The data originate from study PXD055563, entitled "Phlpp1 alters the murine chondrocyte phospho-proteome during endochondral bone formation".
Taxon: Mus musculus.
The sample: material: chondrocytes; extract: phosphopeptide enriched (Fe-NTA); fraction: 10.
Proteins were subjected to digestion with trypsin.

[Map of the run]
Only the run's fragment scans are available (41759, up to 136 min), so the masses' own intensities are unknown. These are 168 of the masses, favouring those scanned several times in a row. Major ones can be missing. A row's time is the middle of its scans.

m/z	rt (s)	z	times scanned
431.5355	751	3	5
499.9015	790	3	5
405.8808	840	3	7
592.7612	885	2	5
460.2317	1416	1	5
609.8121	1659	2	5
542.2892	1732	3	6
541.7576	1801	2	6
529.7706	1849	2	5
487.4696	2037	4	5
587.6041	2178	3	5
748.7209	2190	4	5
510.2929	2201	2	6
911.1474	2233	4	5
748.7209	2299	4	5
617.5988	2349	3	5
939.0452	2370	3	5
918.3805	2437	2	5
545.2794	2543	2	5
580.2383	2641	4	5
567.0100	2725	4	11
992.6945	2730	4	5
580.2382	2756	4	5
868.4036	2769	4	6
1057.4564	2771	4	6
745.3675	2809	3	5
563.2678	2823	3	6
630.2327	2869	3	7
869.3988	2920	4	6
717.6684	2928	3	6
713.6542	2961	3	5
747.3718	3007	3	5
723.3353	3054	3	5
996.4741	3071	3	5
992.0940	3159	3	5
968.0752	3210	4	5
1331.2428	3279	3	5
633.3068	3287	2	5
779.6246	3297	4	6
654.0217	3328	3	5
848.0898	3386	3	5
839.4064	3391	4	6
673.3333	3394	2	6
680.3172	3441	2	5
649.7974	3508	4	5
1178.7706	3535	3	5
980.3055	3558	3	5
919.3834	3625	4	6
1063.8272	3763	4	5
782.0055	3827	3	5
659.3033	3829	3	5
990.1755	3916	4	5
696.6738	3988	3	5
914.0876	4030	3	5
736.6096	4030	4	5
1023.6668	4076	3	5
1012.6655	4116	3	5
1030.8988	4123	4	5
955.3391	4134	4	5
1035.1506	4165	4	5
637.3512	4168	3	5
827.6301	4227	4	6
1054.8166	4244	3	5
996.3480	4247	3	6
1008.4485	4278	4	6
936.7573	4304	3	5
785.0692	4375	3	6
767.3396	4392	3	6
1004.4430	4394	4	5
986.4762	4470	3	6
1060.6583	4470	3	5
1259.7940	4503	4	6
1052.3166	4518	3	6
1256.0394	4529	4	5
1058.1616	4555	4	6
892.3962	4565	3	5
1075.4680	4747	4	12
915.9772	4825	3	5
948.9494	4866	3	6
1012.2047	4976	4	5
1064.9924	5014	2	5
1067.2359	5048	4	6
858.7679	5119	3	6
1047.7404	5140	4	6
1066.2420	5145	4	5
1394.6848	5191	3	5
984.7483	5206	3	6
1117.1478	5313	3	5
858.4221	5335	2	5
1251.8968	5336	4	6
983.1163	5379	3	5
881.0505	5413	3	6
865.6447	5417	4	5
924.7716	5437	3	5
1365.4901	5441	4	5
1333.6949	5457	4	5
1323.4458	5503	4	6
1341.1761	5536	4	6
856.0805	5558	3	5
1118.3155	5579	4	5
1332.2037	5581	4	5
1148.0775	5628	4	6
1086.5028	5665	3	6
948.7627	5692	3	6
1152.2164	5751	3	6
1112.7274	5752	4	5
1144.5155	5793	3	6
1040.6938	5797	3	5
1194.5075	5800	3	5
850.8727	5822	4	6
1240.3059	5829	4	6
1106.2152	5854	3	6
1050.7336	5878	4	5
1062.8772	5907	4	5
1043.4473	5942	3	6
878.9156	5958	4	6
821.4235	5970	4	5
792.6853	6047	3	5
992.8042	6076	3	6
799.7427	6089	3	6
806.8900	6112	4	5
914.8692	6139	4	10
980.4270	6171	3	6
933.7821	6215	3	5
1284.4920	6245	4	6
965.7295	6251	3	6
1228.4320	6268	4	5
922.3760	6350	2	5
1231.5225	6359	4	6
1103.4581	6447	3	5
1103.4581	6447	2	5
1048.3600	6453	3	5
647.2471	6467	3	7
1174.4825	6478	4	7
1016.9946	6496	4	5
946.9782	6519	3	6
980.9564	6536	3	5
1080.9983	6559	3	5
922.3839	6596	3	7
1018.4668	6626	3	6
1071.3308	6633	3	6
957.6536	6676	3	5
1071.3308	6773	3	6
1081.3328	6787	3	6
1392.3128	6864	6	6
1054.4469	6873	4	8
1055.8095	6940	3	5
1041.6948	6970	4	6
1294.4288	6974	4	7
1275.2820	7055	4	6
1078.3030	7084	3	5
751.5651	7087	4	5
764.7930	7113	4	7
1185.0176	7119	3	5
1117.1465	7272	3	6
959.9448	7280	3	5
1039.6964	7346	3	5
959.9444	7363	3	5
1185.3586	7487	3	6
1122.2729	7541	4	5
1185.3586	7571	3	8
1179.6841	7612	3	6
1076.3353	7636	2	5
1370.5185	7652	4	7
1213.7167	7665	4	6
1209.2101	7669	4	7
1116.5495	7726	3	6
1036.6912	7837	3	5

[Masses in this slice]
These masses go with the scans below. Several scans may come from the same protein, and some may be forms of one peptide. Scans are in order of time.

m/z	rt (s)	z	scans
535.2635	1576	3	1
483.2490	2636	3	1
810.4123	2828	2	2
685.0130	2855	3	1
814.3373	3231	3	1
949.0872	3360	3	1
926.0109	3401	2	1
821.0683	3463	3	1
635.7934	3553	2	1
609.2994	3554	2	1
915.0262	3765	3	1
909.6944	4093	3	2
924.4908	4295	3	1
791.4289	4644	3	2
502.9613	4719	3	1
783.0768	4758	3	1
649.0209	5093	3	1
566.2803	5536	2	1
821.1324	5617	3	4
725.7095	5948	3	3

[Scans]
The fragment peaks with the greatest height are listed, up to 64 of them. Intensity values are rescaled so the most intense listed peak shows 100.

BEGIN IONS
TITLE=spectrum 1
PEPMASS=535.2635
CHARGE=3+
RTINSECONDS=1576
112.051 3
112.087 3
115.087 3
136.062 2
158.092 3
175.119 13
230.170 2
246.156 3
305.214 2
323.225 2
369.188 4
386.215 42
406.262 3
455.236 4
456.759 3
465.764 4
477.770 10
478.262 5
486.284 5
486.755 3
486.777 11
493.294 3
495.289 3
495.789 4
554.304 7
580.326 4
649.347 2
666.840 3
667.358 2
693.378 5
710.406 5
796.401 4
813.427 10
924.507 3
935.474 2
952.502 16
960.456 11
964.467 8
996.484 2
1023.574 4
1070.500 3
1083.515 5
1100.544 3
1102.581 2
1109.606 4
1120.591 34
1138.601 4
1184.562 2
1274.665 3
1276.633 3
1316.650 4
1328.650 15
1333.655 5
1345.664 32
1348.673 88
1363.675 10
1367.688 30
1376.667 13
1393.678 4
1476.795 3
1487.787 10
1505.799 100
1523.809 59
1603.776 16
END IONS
ID: [TMTpro]-TSSSERVS[Phospho]PGGR (confidence 99%)
From: Echinoderm microtubule-associated protein-like 1 (Eml1, Q05BC3)
Identified fragments:
  112.087 immonium R-17
  158.092 y1-17
  175.119 y1
  305.214 intact tag
  369.188 y4-17
  386.215 y4
  406.262 b1
  455.236 y5-98
  493.294 b2
  554.304 y6-98
  580.326 b3
  649.347 b4-18
  667.358 b4
  710.406 y7-98
  796.401 b5
  924.507 a6
  935.474 b6-17
  952.502 b6
  1100.544 y11-98
  1120.591 b8-98
  1274.665 b10-98
  1603.776 parent

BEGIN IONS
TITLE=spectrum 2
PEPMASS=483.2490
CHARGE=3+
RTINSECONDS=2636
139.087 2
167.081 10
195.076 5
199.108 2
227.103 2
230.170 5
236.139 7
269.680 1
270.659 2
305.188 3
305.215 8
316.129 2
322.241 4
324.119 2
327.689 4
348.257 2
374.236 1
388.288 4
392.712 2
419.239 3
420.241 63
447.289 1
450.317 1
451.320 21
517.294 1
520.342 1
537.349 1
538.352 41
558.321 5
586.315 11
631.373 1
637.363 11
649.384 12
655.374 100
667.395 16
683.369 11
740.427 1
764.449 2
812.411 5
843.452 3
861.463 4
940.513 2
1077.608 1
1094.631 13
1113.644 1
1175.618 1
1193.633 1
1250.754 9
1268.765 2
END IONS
ID: [TMTpro]-DPS[Phospho]PESK[TMTpro] (confidence 99%)
From: Polyhomeotic-like protein 3 (Phc3, Q8CHP6)
Identified fragments:
  199.108 int. PE-28
  227.103 int. PE
  269.680 y2(2+)
  305.215 intact tag
  420.241 b1
  451.320 y1
  517.294 b2
  520.342 y2-18
  538.352 y2
  586.315 b3-98
  649.384 y3-18
  667.395 y3
  683.369 b4-98
  764.449 y4
  812.411 b5-98

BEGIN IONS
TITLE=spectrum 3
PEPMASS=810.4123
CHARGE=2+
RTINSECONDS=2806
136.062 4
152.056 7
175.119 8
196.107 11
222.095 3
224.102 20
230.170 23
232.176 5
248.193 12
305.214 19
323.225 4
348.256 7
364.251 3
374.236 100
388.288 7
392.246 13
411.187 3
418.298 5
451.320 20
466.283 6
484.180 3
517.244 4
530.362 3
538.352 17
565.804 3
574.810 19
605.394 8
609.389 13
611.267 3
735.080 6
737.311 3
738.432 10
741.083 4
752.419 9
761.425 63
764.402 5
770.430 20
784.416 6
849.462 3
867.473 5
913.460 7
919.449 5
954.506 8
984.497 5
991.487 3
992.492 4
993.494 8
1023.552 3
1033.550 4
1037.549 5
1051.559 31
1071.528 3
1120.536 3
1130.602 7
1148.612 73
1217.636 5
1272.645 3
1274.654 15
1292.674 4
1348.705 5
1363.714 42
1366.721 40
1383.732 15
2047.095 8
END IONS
ID: [TMTpro]-S[Phospho]PPSEEASK[TMTpro] (confidence 99%)
From: Protein FRA10AC1 homolog (Fra10ac1, Q8BP78)
Identified fragments:
  305.214 intact tag
  411.187 int. PPSE
  451.320 y1
  538.352 y2
  565.804 y8-18(2+)
  574.810 y8(2+)
  609.389 y3
  611.267 int. PPSEEA
  738.432 y4
  761.425 parent-98(2+)
  784.416 b5-98
  849.462 y5-18
  867.473 y5
  913.460 b6-98
  954.506 y6
  984.497 b7-98
  1033.550 y7-18
  1051.559 y7
  1071.528 b8-98
  1130.602 y8-18
  1148.612 y8

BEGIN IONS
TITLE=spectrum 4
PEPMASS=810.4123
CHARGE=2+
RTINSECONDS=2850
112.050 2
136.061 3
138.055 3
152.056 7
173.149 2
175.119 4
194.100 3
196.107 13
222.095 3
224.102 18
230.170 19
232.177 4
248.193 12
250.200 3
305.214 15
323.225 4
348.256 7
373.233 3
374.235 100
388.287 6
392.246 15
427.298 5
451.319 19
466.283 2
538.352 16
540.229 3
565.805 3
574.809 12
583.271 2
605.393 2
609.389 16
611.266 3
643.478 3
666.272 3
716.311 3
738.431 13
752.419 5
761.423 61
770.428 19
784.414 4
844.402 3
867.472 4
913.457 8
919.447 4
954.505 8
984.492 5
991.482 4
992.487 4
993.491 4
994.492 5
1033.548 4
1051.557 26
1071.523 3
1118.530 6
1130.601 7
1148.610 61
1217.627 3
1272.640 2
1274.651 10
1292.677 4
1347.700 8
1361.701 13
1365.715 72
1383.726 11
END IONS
The same precursor as scan 3. Shared peaks include that scan's y2, y3, y4, y5, y6, y7, y8 and y8(2+).
ID: [TMTpro]-S[Phospho]PPSEEASK[TMTpro] (confidence 99%)
From: Protein FRA10AC1 homolog (Fra10ac1, Q8BP78)
Identified fragments:
  305.214 intact tag
  451.319 y1
  538.352 y2
  540.229 int. PPSEE
  565.805 y8-18(2+)
  574.809 y8(2+)
  609.389 y3
  611.266 int. PPSEEA
  738.431 y4
  761.423 parent-98(2+)
  784.414 b5-98
  867.472 y5
  913.457 b6-98
  954.505 y6
  984.492 b7-98
  1033.548 y7-18
  1051.557 y7
  1071.523 b8-98
  1130.601 y8-18
  1148.610 y8

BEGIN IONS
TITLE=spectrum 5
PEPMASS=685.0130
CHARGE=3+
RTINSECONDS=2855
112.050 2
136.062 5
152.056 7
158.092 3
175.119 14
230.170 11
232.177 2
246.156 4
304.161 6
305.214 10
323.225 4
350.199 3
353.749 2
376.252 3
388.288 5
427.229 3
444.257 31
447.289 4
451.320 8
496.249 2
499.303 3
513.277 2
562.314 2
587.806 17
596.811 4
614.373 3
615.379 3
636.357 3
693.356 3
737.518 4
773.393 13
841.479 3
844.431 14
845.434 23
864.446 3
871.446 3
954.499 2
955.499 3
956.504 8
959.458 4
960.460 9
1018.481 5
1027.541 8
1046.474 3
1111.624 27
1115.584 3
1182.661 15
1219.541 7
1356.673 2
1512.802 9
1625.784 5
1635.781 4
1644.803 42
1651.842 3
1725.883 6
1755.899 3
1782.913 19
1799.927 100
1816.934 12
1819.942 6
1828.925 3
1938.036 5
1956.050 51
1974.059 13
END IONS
ID: [TMTpro]-K[TMTpro]GSDDAPYS[Phospho]PTAR (confidence 99%)
From: Lysine-specific demethylase PHF2 (Phf2, Q9WTU0)
Identified fragments:
  158.092 y1-17
  175.119 y1
  246.156 y2
  305.214 intact tag
  427.229 y4-17
  444.257 y4
  513.277 y5-98
  737.518 b1
  773.393 y7-98
  844.431 y8-98
  959.458 y9-98
  1111.624 b5
  1182.661 b6

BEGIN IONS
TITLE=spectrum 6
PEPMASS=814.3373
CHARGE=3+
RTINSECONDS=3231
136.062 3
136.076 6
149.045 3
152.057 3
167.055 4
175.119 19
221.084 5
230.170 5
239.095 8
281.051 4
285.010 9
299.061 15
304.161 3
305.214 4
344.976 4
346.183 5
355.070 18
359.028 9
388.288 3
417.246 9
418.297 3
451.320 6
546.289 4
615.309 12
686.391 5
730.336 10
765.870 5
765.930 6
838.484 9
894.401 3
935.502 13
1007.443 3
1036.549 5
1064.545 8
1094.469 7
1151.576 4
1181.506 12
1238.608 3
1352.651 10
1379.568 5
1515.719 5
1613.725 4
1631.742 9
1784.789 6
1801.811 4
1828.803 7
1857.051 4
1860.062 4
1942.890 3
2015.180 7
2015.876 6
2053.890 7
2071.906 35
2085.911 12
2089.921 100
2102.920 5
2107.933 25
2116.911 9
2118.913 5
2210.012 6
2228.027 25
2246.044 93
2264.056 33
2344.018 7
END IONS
ID: [TMTpro]-RQNYS[Phospho]ESSNYDS[Phospho]ELER (confidence 98%)
From: Transcriptional regulator ATRX (Atrx, Q61687)
Identified fragments:
  136.076 immonium Y
  175.119 y1
  304.161 y2
  305.214 intact tag
  417.246 y3
  546.289 y4
  615.309 y5-98
  686.391 b3-17
  730.336 y6-98
  935.502 b5-98
  1007.443 y8-98
  1064.545 b6-98
  1094.469 y9-98
  1151.576 b7-98
  1181.506 y10-98
  1238.608 b8-98
  1352.651 b9-98
  1515.719 b10-98

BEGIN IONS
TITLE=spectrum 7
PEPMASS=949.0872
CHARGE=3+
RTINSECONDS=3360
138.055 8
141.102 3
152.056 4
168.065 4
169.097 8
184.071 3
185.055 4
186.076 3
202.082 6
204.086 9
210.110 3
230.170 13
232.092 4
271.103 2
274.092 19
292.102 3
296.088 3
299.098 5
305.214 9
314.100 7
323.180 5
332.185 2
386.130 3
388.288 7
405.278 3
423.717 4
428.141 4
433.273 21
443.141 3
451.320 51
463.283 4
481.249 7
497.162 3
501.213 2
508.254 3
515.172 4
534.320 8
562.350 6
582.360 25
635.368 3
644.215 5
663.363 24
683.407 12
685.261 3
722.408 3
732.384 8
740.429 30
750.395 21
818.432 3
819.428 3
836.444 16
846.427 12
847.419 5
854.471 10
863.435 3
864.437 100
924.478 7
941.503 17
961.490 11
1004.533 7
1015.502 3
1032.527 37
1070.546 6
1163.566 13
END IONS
ID: [TMTpro]-QTESNPAMSNS[Phospho]DEESNGTMK[TMTpro] (confidence 60%); else [TMTpro]-QTESNPAMS[Phospho]NSDEESNGTMK[TMTpro] (confidence 40%)
The site of the modification is ambiguous.
From: Transcriptional regulator ATRX (Atrx, Q61687)
Identified fragments (first sequence):
  141.102 int. PA-28
  169.097 int. PA
  184.071 int. SN-18
  202.082 int. SN
  305.214 intact tag
  405.278 a1
  433.273 b1
  451.320 y1
  501.213 int. PAMSN
  534.320 b2
  582.360 y2
  635.368 a3
  663.363 b3
  683.407 y3
  732.384 b4-18
  740.429 y4
  750.395 b4
  836.444 a5
  846.427 b5-18
  847.419 b5-17
  854.471 y5
  864.437 b5
  924.478 y6-17
  941.503 y6
  961.490 b6
  1004.533 a7
  1015.502 b7-17
  1032.527 b7
  1070.546 y7
  1163.566 b8

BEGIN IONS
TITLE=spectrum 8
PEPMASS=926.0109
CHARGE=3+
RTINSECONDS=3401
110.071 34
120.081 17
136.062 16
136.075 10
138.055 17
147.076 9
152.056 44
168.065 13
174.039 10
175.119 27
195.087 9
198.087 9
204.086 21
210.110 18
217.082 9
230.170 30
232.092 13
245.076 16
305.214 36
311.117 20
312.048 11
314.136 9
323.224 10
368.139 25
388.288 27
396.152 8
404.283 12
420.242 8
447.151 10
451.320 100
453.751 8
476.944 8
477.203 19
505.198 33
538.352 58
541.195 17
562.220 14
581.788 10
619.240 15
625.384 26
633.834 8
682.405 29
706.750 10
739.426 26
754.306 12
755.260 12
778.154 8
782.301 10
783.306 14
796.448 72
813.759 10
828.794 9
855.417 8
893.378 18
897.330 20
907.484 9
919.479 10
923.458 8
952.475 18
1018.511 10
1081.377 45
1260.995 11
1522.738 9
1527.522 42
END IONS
ID: [Acetyl]-MHGHGGYDS[Phospho]DFS[Phospho]DDEQGGGSSK[TMTpro] (confidence 99%)
From: Protein FRA10AC1 homolog (Fra10ac1, Q8BP78)
Identified fragments:
  110.071 immonium H
  120.081 immonium F
  136.075 immonium Y
  195.087 int. HG
  217.082 int. DE-28
  232.092 int. GSS
  245.076 int. DE
  305.214 intact tag
  311.117 b2
  368.139 b3
  451.320 y1
  453.751 y7-18(2+)
  477.203 a4
  505.198 b4
  538.352 y2
  541.195 b10-98(2+)
  562.220 b5
  619.240 b6
  625.384 y3
  682.405 y4
  739.426 y5
  754.306 a7
  782.301 b7
  796.448 y6
  897.330 b8
  907.484 y7-17
  1081.377 b10-98

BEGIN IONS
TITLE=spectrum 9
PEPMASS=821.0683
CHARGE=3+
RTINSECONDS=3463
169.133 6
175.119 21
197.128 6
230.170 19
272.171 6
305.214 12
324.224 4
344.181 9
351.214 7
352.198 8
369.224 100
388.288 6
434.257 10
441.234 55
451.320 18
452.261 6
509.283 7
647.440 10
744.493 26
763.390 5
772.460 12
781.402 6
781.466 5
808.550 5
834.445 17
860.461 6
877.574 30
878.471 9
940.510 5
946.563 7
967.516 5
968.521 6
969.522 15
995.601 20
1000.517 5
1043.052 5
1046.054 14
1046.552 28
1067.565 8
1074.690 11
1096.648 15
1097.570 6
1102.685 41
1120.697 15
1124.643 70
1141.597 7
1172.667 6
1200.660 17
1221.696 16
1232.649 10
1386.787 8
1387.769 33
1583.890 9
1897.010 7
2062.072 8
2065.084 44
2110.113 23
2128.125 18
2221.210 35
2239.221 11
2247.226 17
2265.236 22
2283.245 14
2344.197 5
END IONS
ID: [TMTpro]-EK[TMTpro]EEPPS[Phospho]PVETT[Phospho]PPR (confidence 90%); else [TMTpro]-EK[TMTpro]EEPPS[Phospho]PVET[Phospho]TPPR (confidence 5%)
The site of the modification is ambiguous.
From: Lysine-specific demethylase PHF2 (Phf2, Q9WTU0)
Identified fragments (first sequence):
  175.119 y1
  272.171 y2
  305.214 intact tag
  351.214 y3-18
  352.198 y3-17
  369.224 y3
  434.257 b1
  452.261 y4-98
  878.471 y8-98
  995.601 b3
  1096.648 a4
  1124.643 b4
  1221.696 b5
  1387.769 b7-98
  1583.890 b9-98

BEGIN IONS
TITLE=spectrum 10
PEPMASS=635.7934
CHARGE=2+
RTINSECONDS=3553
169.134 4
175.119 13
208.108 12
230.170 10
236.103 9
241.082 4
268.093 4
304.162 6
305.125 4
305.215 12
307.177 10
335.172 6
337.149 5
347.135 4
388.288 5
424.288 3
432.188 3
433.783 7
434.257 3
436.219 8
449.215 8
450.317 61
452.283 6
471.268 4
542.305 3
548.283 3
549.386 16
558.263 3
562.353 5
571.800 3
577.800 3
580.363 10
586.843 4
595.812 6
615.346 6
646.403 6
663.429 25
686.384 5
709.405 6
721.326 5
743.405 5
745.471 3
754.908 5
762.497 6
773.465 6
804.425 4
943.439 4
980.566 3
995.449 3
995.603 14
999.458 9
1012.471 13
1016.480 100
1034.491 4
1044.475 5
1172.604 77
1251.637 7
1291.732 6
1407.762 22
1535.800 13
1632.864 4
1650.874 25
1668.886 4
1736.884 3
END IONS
ID: [TMTpro]-FYAGGS[Phospho]ER (confidence 90%)
From: NSFL1 cofactor p47 (Nsfl1c, Q9CZ44)
Identified fragments:
  175.119 y1
  304.162 y2
  305.215 intact tag
  424.288 a1
  452.283 b1
  558.263 y6-98
  615.346 b2
  686.384 b3
  721.326 y7-98
  743.405 b4

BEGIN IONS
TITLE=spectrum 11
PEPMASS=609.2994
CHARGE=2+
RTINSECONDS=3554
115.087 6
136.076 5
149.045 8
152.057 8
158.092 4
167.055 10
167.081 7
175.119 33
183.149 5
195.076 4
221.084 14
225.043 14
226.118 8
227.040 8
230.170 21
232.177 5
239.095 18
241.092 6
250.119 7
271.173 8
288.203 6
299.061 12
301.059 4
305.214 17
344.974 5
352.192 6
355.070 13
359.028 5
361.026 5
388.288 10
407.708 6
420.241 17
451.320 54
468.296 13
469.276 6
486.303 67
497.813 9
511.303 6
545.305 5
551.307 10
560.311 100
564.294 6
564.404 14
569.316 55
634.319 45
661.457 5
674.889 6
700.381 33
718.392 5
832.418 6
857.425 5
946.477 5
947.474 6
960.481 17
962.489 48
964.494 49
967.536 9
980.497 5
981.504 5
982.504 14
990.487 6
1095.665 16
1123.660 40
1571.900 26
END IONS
ID: [TMTpro]-DMT[Phospho]PTIR (confidence 98%)
From: Receptor-binding cancer antigen expressed on SiSo cells (Ebag9, Q9D0V7)
Identified fragments:
  158.092 y1-17
  175.119 y1
  271.173 y2-17
  288.203 y2
  305.214 intact tag
  420.241 b1
  468.296 y4-18
  469.276 y4-17
  486.303 y4
  560.311 parent-98(2+)
  634.319 b3-98
  700.381 y6-98
  832.418 b5-98

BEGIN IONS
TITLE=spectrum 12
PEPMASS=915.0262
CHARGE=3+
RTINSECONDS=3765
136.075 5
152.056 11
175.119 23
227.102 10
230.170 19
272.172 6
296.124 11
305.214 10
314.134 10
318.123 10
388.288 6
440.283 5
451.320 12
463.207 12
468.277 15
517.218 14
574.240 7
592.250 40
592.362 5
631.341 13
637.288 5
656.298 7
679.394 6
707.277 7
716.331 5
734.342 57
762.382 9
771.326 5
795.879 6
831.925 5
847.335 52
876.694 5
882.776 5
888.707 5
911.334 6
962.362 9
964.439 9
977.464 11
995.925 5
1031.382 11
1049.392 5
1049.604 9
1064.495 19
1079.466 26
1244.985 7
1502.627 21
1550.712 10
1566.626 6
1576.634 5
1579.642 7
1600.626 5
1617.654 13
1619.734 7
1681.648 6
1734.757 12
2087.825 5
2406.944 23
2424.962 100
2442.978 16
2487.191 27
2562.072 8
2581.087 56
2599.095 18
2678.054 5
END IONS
ID: [TMTpro]-YYMSDDISRDS[Phospho]DGM[Oxidation]DEQC[Carbamidomethyl]R (confidence 90%); else [TMTpro]-YYMSDDIS[Phospho]RDSDGM[Oxidation]DEQC[Carbamidomethyl]R (confidence 10%)
The site of the modification is ambiguous.
From: Transcriptional regulator ATRX (Atrx, Q61687)
Identified fragments (first sequence):
  136.075 immonium Y
  175.119 y1
  305.214 intact tag
  318.123 y2-17
  440.283 a1
  463.207 y3
  468.277 b1
  574.240 y4-18
  592.250 y4
  631.341 b2
  707.277 y5
  762.382 b3
  847.335 y7-64
  911.334 y7
  962.362 y8-64
  964.439 b5
  1079.466 b6
  1550.712 b10
  1566.626 y13-98
  1619.734 b11-98
  1681.648 y14-98
  1734.757 b12-98
  2087.825 b15-64

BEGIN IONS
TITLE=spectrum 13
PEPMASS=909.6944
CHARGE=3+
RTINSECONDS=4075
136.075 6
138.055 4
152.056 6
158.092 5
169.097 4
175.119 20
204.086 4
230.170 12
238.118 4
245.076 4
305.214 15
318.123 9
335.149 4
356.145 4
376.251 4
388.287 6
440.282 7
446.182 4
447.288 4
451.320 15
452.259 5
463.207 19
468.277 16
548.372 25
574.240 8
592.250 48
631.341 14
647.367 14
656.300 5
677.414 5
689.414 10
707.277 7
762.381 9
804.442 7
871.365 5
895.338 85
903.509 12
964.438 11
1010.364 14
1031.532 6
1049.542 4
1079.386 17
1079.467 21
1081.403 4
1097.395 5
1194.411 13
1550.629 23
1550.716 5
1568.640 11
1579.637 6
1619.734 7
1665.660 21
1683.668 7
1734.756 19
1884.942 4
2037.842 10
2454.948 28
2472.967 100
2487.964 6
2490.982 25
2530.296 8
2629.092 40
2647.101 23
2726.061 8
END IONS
Relative to scan 12, the neutral mass is about 16.00 Da lighter. Shared peaks include that scan's b3, b5, b6, b10, y1, y3, y4 and y5. Moved by the same mass: that scan's y7 to 895.338.
ID: [TMTpro]-YYMSDDISRDS[Phospho]DGMDEQC[Carbamidomethyl]R (confidence 90%); else [TMTpro]-YYMSDDIS[Phospho]RDSDGMDEQC[Carbamidomethyl]R (confidence 10%)
The site of the modification is ambiguous.
From: Transcriptional regulator ATRX (Atrx, Q61687)
Identified fragments (first sequence):
  136.075 immonium Y
  158.092 y1-17
  175.119 y1
  245.076 int. DE
  305.214 intact tag
  318.123 y2-17
  335.149 y2
  440.282 a1
  446.182 y3-17
  463.207 y3
  468.277 b1
  574.240 y4-18
  592.250 y4
  631.341 b2
  707.277 y5
  762.381 b3
  895.338 y7
  964.438 b5
  1010.364 y8
  1079.386 y9-98
  1079.467 b6
  1194.411 y10-98
  1550.629 y13-98
  1550.716 b10
  1619.734 b11-98
  1665.660 y14-98
  1734.756 b12-98
  2037.842 b15-98

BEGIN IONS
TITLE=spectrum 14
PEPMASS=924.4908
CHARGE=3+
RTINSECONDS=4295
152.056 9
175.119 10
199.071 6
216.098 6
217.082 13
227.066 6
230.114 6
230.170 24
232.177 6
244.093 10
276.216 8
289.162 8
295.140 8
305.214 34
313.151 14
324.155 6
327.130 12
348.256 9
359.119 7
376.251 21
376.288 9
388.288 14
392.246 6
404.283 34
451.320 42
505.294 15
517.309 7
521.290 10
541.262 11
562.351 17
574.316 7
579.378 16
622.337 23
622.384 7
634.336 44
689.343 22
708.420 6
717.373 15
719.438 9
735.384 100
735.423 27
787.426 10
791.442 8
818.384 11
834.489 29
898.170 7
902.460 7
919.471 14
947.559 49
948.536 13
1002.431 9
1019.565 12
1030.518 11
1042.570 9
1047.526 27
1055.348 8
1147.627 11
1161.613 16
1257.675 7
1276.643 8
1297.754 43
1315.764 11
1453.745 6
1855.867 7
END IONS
ID: [TMTpro]-SETLVNAQQTPLGT[Phospho]PK[TMTpro]ENR (confidence 70%); else [TMTpro]-SETLVNAQQT[Phospho]PLGTPK[TMTpro]ENR (confidence 30%)
The site of the modification is ambiguous.
From: Paralemmin-1 (Palm, Q9Z0P4)
Identified fragments (first sequence):
  175.119 y1
  289.162 y2
  305.214 intact tag
  392.246 b1
  521.290 b2
  622.337 b3
  735.423 b4
  834.489 b5
  947.559 y5
  948.536 b6
  1019.565 b7
  1147.627 b8
  1257.675 b9-18
  1297.754 y9-98

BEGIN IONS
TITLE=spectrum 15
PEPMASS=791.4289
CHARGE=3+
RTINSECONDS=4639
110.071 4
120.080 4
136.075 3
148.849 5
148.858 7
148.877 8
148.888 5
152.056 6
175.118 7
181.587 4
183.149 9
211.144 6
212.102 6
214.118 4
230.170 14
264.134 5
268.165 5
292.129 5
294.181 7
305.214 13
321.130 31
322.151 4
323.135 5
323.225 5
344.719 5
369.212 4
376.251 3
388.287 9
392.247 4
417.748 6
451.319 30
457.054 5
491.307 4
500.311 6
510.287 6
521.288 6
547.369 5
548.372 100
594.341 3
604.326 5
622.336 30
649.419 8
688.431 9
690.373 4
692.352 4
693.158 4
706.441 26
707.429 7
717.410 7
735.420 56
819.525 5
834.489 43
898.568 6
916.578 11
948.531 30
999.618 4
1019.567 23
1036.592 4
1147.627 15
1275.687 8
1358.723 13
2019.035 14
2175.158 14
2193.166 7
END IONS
ID: [TMTpro]-SETLVNAQQT[Phospho]PLGTPK[TMTpro] (confidence 99%)
From: Paralemmin-1 (Palm, Q9Z0P4)
Identified fragments:
  183.149 int. PL-28
  211.144 int. PL
  214.118 int. VN
  268.165 int. PLG
  305.214 intact tag
  344.719 y4-18(2+)
  369.212 int. PLGT
  392.247 b1
  451.319 y1
  500.311 y7-98(2+)
  521.288 b2
  548.372 y2
  594.341 a3
  604.326 b3-18
  622.336 b3
  649.419 y3
  688.431 y4-18
  706.441 y4
  707.429 a4
  717.410 b4-18
  735.420 b4
  819.525 y5
  834.489 b5
  898.568 y6-18
  916.578 y6
  948.531 b6
  999.618 y7-98
  1019.567 b7
  1147.627 b8
  1275.687 b9
  1358.723 b10-98

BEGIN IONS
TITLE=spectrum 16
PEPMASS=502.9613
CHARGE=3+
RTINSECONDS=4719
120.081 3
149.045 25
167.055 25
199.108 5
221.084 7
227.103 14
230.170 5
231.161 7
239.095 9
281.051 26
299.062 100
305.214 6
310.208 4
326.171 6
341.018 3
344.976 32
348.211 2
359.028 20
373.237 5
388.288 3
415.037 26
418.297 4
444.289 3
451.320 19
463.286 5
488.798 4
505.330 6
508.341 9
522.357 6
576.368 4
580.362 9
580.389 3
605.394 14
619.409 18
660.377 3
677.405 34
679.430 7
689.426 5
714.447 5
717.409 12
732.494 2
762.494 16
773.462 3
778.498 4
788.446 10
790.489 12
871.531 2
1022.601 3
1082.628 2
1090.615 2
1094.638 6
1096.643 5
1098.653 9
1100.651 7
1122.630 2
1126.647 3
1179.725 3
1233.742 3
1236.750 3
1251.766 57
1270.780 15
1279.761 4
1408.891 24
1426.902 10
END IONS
ID: [TMTpro]-RFS[Phospho]LPAK[TMTpro] (confidence 99%)
From: Transcriptional regulator ATRX (Atrx, Q61687)
Identified fragments:
  120.081 immonium F
  231.161 b1(2+)
  305.214 intact tag
  310.208 y3(2+)
  451.320 y1
  505.330 y2-17
  522.357 y2
  580.389 a2
  619.409 y3
  677.405 b3-98
  732.494 y4
  790.489 b4-98

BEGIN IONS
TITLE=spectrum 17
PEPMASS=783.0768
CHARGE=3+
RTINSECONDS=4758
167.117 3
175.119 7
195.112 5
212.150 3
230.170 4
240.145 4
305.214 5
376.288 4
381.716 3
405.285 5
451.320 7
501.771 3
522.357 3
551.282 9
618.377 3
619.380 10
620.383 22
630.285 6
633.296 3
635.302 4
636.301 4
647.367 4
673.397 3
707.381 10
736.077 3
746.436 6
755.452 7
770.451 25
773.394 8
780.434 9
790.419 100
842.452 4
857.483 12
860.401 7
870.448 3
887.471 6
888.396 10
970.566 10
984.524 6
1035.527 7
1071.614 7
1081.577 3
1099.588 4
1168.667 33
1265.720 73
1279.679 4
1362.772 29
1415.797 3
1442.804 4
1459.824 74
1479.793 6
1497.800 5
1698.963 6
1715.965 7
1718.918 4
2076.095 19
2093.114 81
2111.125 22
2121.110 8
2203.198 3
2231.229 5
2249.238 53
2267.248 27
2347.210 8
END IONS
ID: [TMTpro]-MDRT[Phospho]PPPPTLSPAAVTVGR (confidence 99%)
From: Polyhomeotic-like protein 3 (Phc3, Q8CHP6)
Identified fragments:
  167.117 int. PP-28
  175.119 y1
  195.112 int. PP
  305.214 intact tag
  551.282 b2
  673.397 y7
  707.381 b3
  770.451 y8
  790.419 b4-98
  857.483 y9
  860.401 a4
  887.471 b5-98
  888.396 b4
  970.566 y10
  984.524 b6-98
  1071.614 y11
  1081.577 b7-98
  1168.667 y12
  1265.720 y13
  1279.679 b9-98
  1362.772 y14
  1442.804 y15-17
  1459.824 y15
  1479.793 b11-98
  1698.963 y17-98
  1718.918 b14-98
  2347.210 parent

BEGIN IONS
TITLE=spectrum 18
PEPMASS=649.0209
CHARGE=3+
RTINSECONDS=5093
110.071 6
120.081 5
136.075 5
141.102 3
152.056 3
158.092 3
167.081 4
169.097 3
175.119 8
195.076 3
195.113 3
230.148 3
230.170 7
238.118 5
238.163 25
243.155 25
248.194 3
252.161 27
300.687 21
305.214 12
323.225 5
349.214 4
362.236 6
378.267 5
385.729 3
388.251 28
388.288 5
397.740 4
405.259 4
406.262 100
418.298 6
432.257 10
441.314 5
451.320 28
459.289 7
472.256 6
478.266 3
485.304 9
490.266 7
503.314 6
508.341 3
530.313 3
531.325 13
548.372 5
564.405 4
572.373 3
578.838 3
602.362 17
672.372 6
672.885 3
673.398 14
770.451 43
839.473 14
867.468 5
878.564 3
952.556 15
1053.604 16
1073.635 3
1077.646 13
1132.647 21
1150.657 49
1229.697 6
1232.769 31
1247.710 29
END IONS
Against scan 17, this peptide measures about 402.17 Da lighter. Recurring here: that scan's y1, y7 and y8.
ID: [TMTpro]-TPPPPTLS[Phospho]PAAVTVGR (confidence 99%)
From: Polyhomeotic-like protein 3 (Phc3, Q8CHP6)
Identified fragments:
  141.102 int. PA-28
  158.092 y1-17
  169.097 int. PA
  175.119 y1
  195.113 int. PP
  305.214 intact tag
  378.267 a1
  385.729 y8(2+)
  406.262 b1
  432.257 y4
  485.304 b2-18
  490.266 int. PPPPT
  503.314 b2
  531.325 y5
  572.373 a3
  602.362 y6
  672.885 y14-98(2+)
  673.398 y7
  770.451 y8
  839.473 y9-98
  952.556 y10-98
  1053.604 y11-98
  1150.657 y12-98
  1247.710 y13-98

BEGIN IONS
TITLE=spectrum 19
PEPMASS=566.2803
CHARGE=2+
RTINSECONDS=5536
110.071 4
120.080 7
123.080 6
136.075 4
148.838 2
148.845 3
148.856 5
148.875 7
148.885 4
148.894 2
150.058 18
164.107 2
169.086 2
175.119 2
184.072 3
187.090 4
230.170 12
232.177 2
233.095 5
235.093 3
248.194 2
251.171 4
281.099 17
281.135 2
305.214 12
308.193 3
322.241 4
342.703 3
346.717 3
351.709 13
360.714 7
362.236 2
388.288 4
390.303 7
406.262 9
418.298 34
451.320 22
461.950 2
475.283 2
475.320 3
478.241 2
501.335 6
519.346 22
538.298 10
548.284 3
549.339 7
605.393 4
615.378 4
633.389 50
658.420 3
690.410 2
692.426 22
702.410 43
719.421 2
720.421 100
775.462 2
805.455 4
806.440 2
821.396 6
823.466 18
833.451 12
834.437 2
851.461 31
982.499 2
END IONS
ID: [TMTpro]-LTNSMMM (confidence 99%)
From: Small ribosomal subunit protein uS7 (Rps5, P97461)
Identified fragments:
  150.058 y1
  281.099 y2
  305.214 intact tag
  390.303 a1
  418.298 b1
  501.335 b2-18
  519.346 b2
  605.393 a3
  615.378 b3-18
  633.389 b3
  692.426 a4
  702.410 b4-18
  720.421 b4
  823.466 a5
  833.451 b5-18
  834.437 b5-17
  851.461 b5
  982.499 b6

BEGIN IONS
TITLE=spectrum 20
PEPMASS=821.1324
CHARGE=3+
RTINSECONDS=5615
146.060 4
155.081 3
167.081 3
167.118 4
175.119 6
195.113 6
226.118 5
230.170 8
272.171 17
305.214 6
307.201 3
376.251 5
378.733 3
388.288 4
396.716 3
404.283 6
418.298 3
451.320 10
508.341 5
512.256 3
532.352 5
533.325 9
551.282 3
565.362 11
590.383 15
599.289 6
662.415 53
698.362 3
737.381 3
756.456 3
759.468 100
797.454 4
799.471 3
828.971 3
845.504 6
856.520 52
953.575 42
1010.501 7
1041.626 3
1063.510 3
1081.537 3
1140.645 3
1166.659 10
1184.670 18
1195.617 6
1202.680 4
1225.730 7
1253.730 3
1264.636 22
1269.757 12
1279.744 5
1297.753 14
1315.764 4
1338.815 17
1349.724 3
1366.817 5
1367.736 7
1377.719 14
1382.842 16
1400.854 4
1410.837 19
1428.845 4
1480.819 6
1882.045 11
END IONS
ID: [TMTpro]-ARPTS[Phospho]AGGLSLLPPPPGGK[TMTpro] (confidence 75%); else [TMTpro]-ARPT[Phospho]SAGGLSLLPPPPGGK[TMTpro] (confidence 20%)
The site of the modification is ambiguous.
From: Adaptin ear-binding coat-associated protein 2 (Necap2, Q9D1J1)
Identified fragments (first sequence):
  155.081 int. PG
  167.118 int. PP-28
  195.113 int. PP
  305.214 intact tag
  376.251 b1
  451.320 y1
  508.341 y2
  532.352 b2
  565.362 y3
  662.415 y4
  698.362 b11(2+)
  759.468 y5
  799.471 b5-98
  856.520 y6
  953.575 y7
  1184.670 b10-98
  1195.617 b9
  1264.636 b10-18
  1297.753 b11-98
  1377.719 b11-18
  1410.837 b12-98

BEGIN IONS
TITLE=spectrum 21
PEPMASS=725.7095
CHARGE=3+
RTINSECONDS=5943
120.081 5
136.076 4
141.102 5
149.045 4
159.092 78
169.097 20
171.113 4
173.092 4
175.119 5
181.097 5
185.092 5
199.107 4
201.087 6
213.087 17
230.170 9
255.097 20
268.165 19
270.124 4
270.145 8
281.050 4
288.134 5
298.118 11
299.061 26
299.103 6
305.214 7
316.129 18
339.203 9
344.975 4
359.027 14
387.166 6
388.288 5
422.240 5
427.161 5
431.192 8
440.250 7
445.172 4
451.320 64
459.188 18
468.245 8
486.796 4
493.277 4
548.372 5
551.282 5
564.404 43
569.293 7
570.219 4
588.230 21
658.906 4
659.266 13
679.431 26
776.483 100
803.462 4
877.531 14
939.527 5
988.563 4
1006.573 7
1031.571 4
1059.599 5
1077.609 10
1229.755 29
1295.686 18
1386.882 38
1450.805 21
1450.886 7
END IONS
ID: [Acetyl]-TEWEAATPAVAETPDIK[TMTpro] (confidence 99%)
From: Small ribosomal subunit protein uS7 (Rps5, P97461)
Identified fragments:
  141.102 int. PA-28
  159.092 immonium W
  169.097 int. PA
  171.113 int. AV
  173.092 int. AT
  181.097 int. TP-18
  185.092 int. PD-28
  199.107 int. TP
  201.087 int. EA
  213.087 int. PD
  255.097 b2-18
  268.165 int. PAV
  270.145 int. ATP
  288.134 int. EW-28
  298.118 int. EW-18
  305.214 intact tag
  316.129 int. EW
  339.203 int. PAVA
  387.166 int. WEA
  427.161 int. EWE-18
  431.192 a3
  445.172 int. EWE
  451.320 y1
  459.188 b3
  468.245 int. PAVAE
  564.404 y2
  569.293 int. PAVAET
  570.219 b4-18
  588.230 b4
  659.266 b5
  679.431 y3
  776.483 y4
  877.531 y5
  988.563 y6-18
  1006.573 y6
  1059.599 y7-18
  1077.609 y7

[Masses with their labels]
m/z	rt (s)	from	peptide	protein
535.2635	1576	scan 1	[TMTpro]-TSSSERVS[Phospho]PGGR	Eml1
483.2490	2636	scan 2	[TMTpro]-DPS[Phospho]PESK[TMTpro]	Phc3
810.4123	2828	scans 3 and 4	[TMTpro]-S[Phospho]PPSEEASK[TMTpro]	Fra10ac1
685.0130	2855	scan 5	[TMTpro]-K[TMTpro]GSDDAPYS[Phospho]PTAR	Phf2
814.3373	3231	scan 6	[TMTpro]-RQNYS[Phospho]ESSNYDS[Phospho]ELER	Atrx
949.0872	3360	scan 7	[TMTpro]-QTESNPAMSNS[Phospho]DEESNGTMK[TMTpro] (site uncertain)	Atrx
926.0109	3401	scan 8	[Acetyl]-MHGHGGYDS[Phospho]DFS[Phospho]DDEQGGGSSK[TMTpro]	Fra10ac1
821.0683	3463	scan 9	[TMTpro]-EK[TMTpro]EEPPS[Phospho]PVETT[Phospho]PPR (site uncertain)	Phf2
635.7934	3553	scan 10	[TMTpro]-FYAGGS[Phospho]ER	Nsfl1c
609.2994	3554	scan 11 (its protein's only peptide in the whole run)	[TMTpro]-DMT[Phospho]PTIR	Ebag9 (rests on one peptide)
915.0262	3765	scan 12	[TMTpro]-YYMSDDISRDS[Phospho]DGM[Oxidation]DEQC[Carbamidomethyl]R (site uncertain)	Atrx
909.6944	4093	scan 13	[TMTpro]-YYMSDDISRDS[Phospho]DGMDEQC[Carbamidomethyl]R (site uncertain)	Atrx
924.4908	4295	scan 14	[TMTpro]-SETLVNAQQTPLGT[Phospho]PK[TMTpro]ENR (site uncertain)	Palm
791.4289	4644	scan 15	[TMTpro]-SETLVNAQQT[Phospho]PLGTPK[TMTpro]	Palm
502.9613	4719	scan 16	[TMTpro]-RFS[Phospho]LPAK[TMTpro]	Atrx
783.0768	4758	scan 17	[TMTpro]-MDRT[Phospho]PPPPTLSPAAVTVGR	Phc3
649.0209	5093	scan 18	[TMTpro]-TPPPPTLS[Phospho]PAAVTVGR	Phc3
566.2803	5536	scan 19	[TMTpro]-LTNSMMM	Rps5
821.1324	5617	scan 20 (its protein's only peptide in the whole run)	[TMTpro]-ARPTS[Phospho]AGGLSLLPPPPGGK[TMTpro] (site uncertain)	Necap2 (rests on one peptide)
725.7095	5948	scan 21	[Acetyl]-TEWEAATPAVAETPDIK[TMTpro]	Rps5

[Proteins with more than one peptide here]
- Scans 2, 17 and 18: 3 peptides of Polyhomeotic-like protein 3 (Phc3, Q8CHP6). These scans cover residues 259-265 and 604-622 of its 981 residues.
- Scans 3, 4 and 8: 2 peptides of Protein FRA10AC1 homolog (Fra10ac1, Q8BP78). These scans cover residues 1-22 and 250-258 of its 315 residues.
- Scans 5 and 9: 2 peptides of Lysine-specific demethylase PHF2 (Phf2, Q9WTU0). These scans cover residues 468-482 and 891-903 of its 1096 residues.
- Scans 6, 7, 12, 13 and 16: 4 peptides of Transcriptional regulator ATRX (Atrx, Q61687). These scans cover residues 202-220, 655-674, 790-805 and 1073-1079 of its 2476 residues.
- Scans 14 and 15: 2 peptides of Paralemmin-1 (Palm, Q9Z0P4). These scans cover residues 132-150 of its 383 residues.
- Scans 19 and 21: 2 peptides of Small ribosomal subunit protein uS7 (Rps5, P97461). These scans cover residues 2-18 and 72-78 of its 204 residues.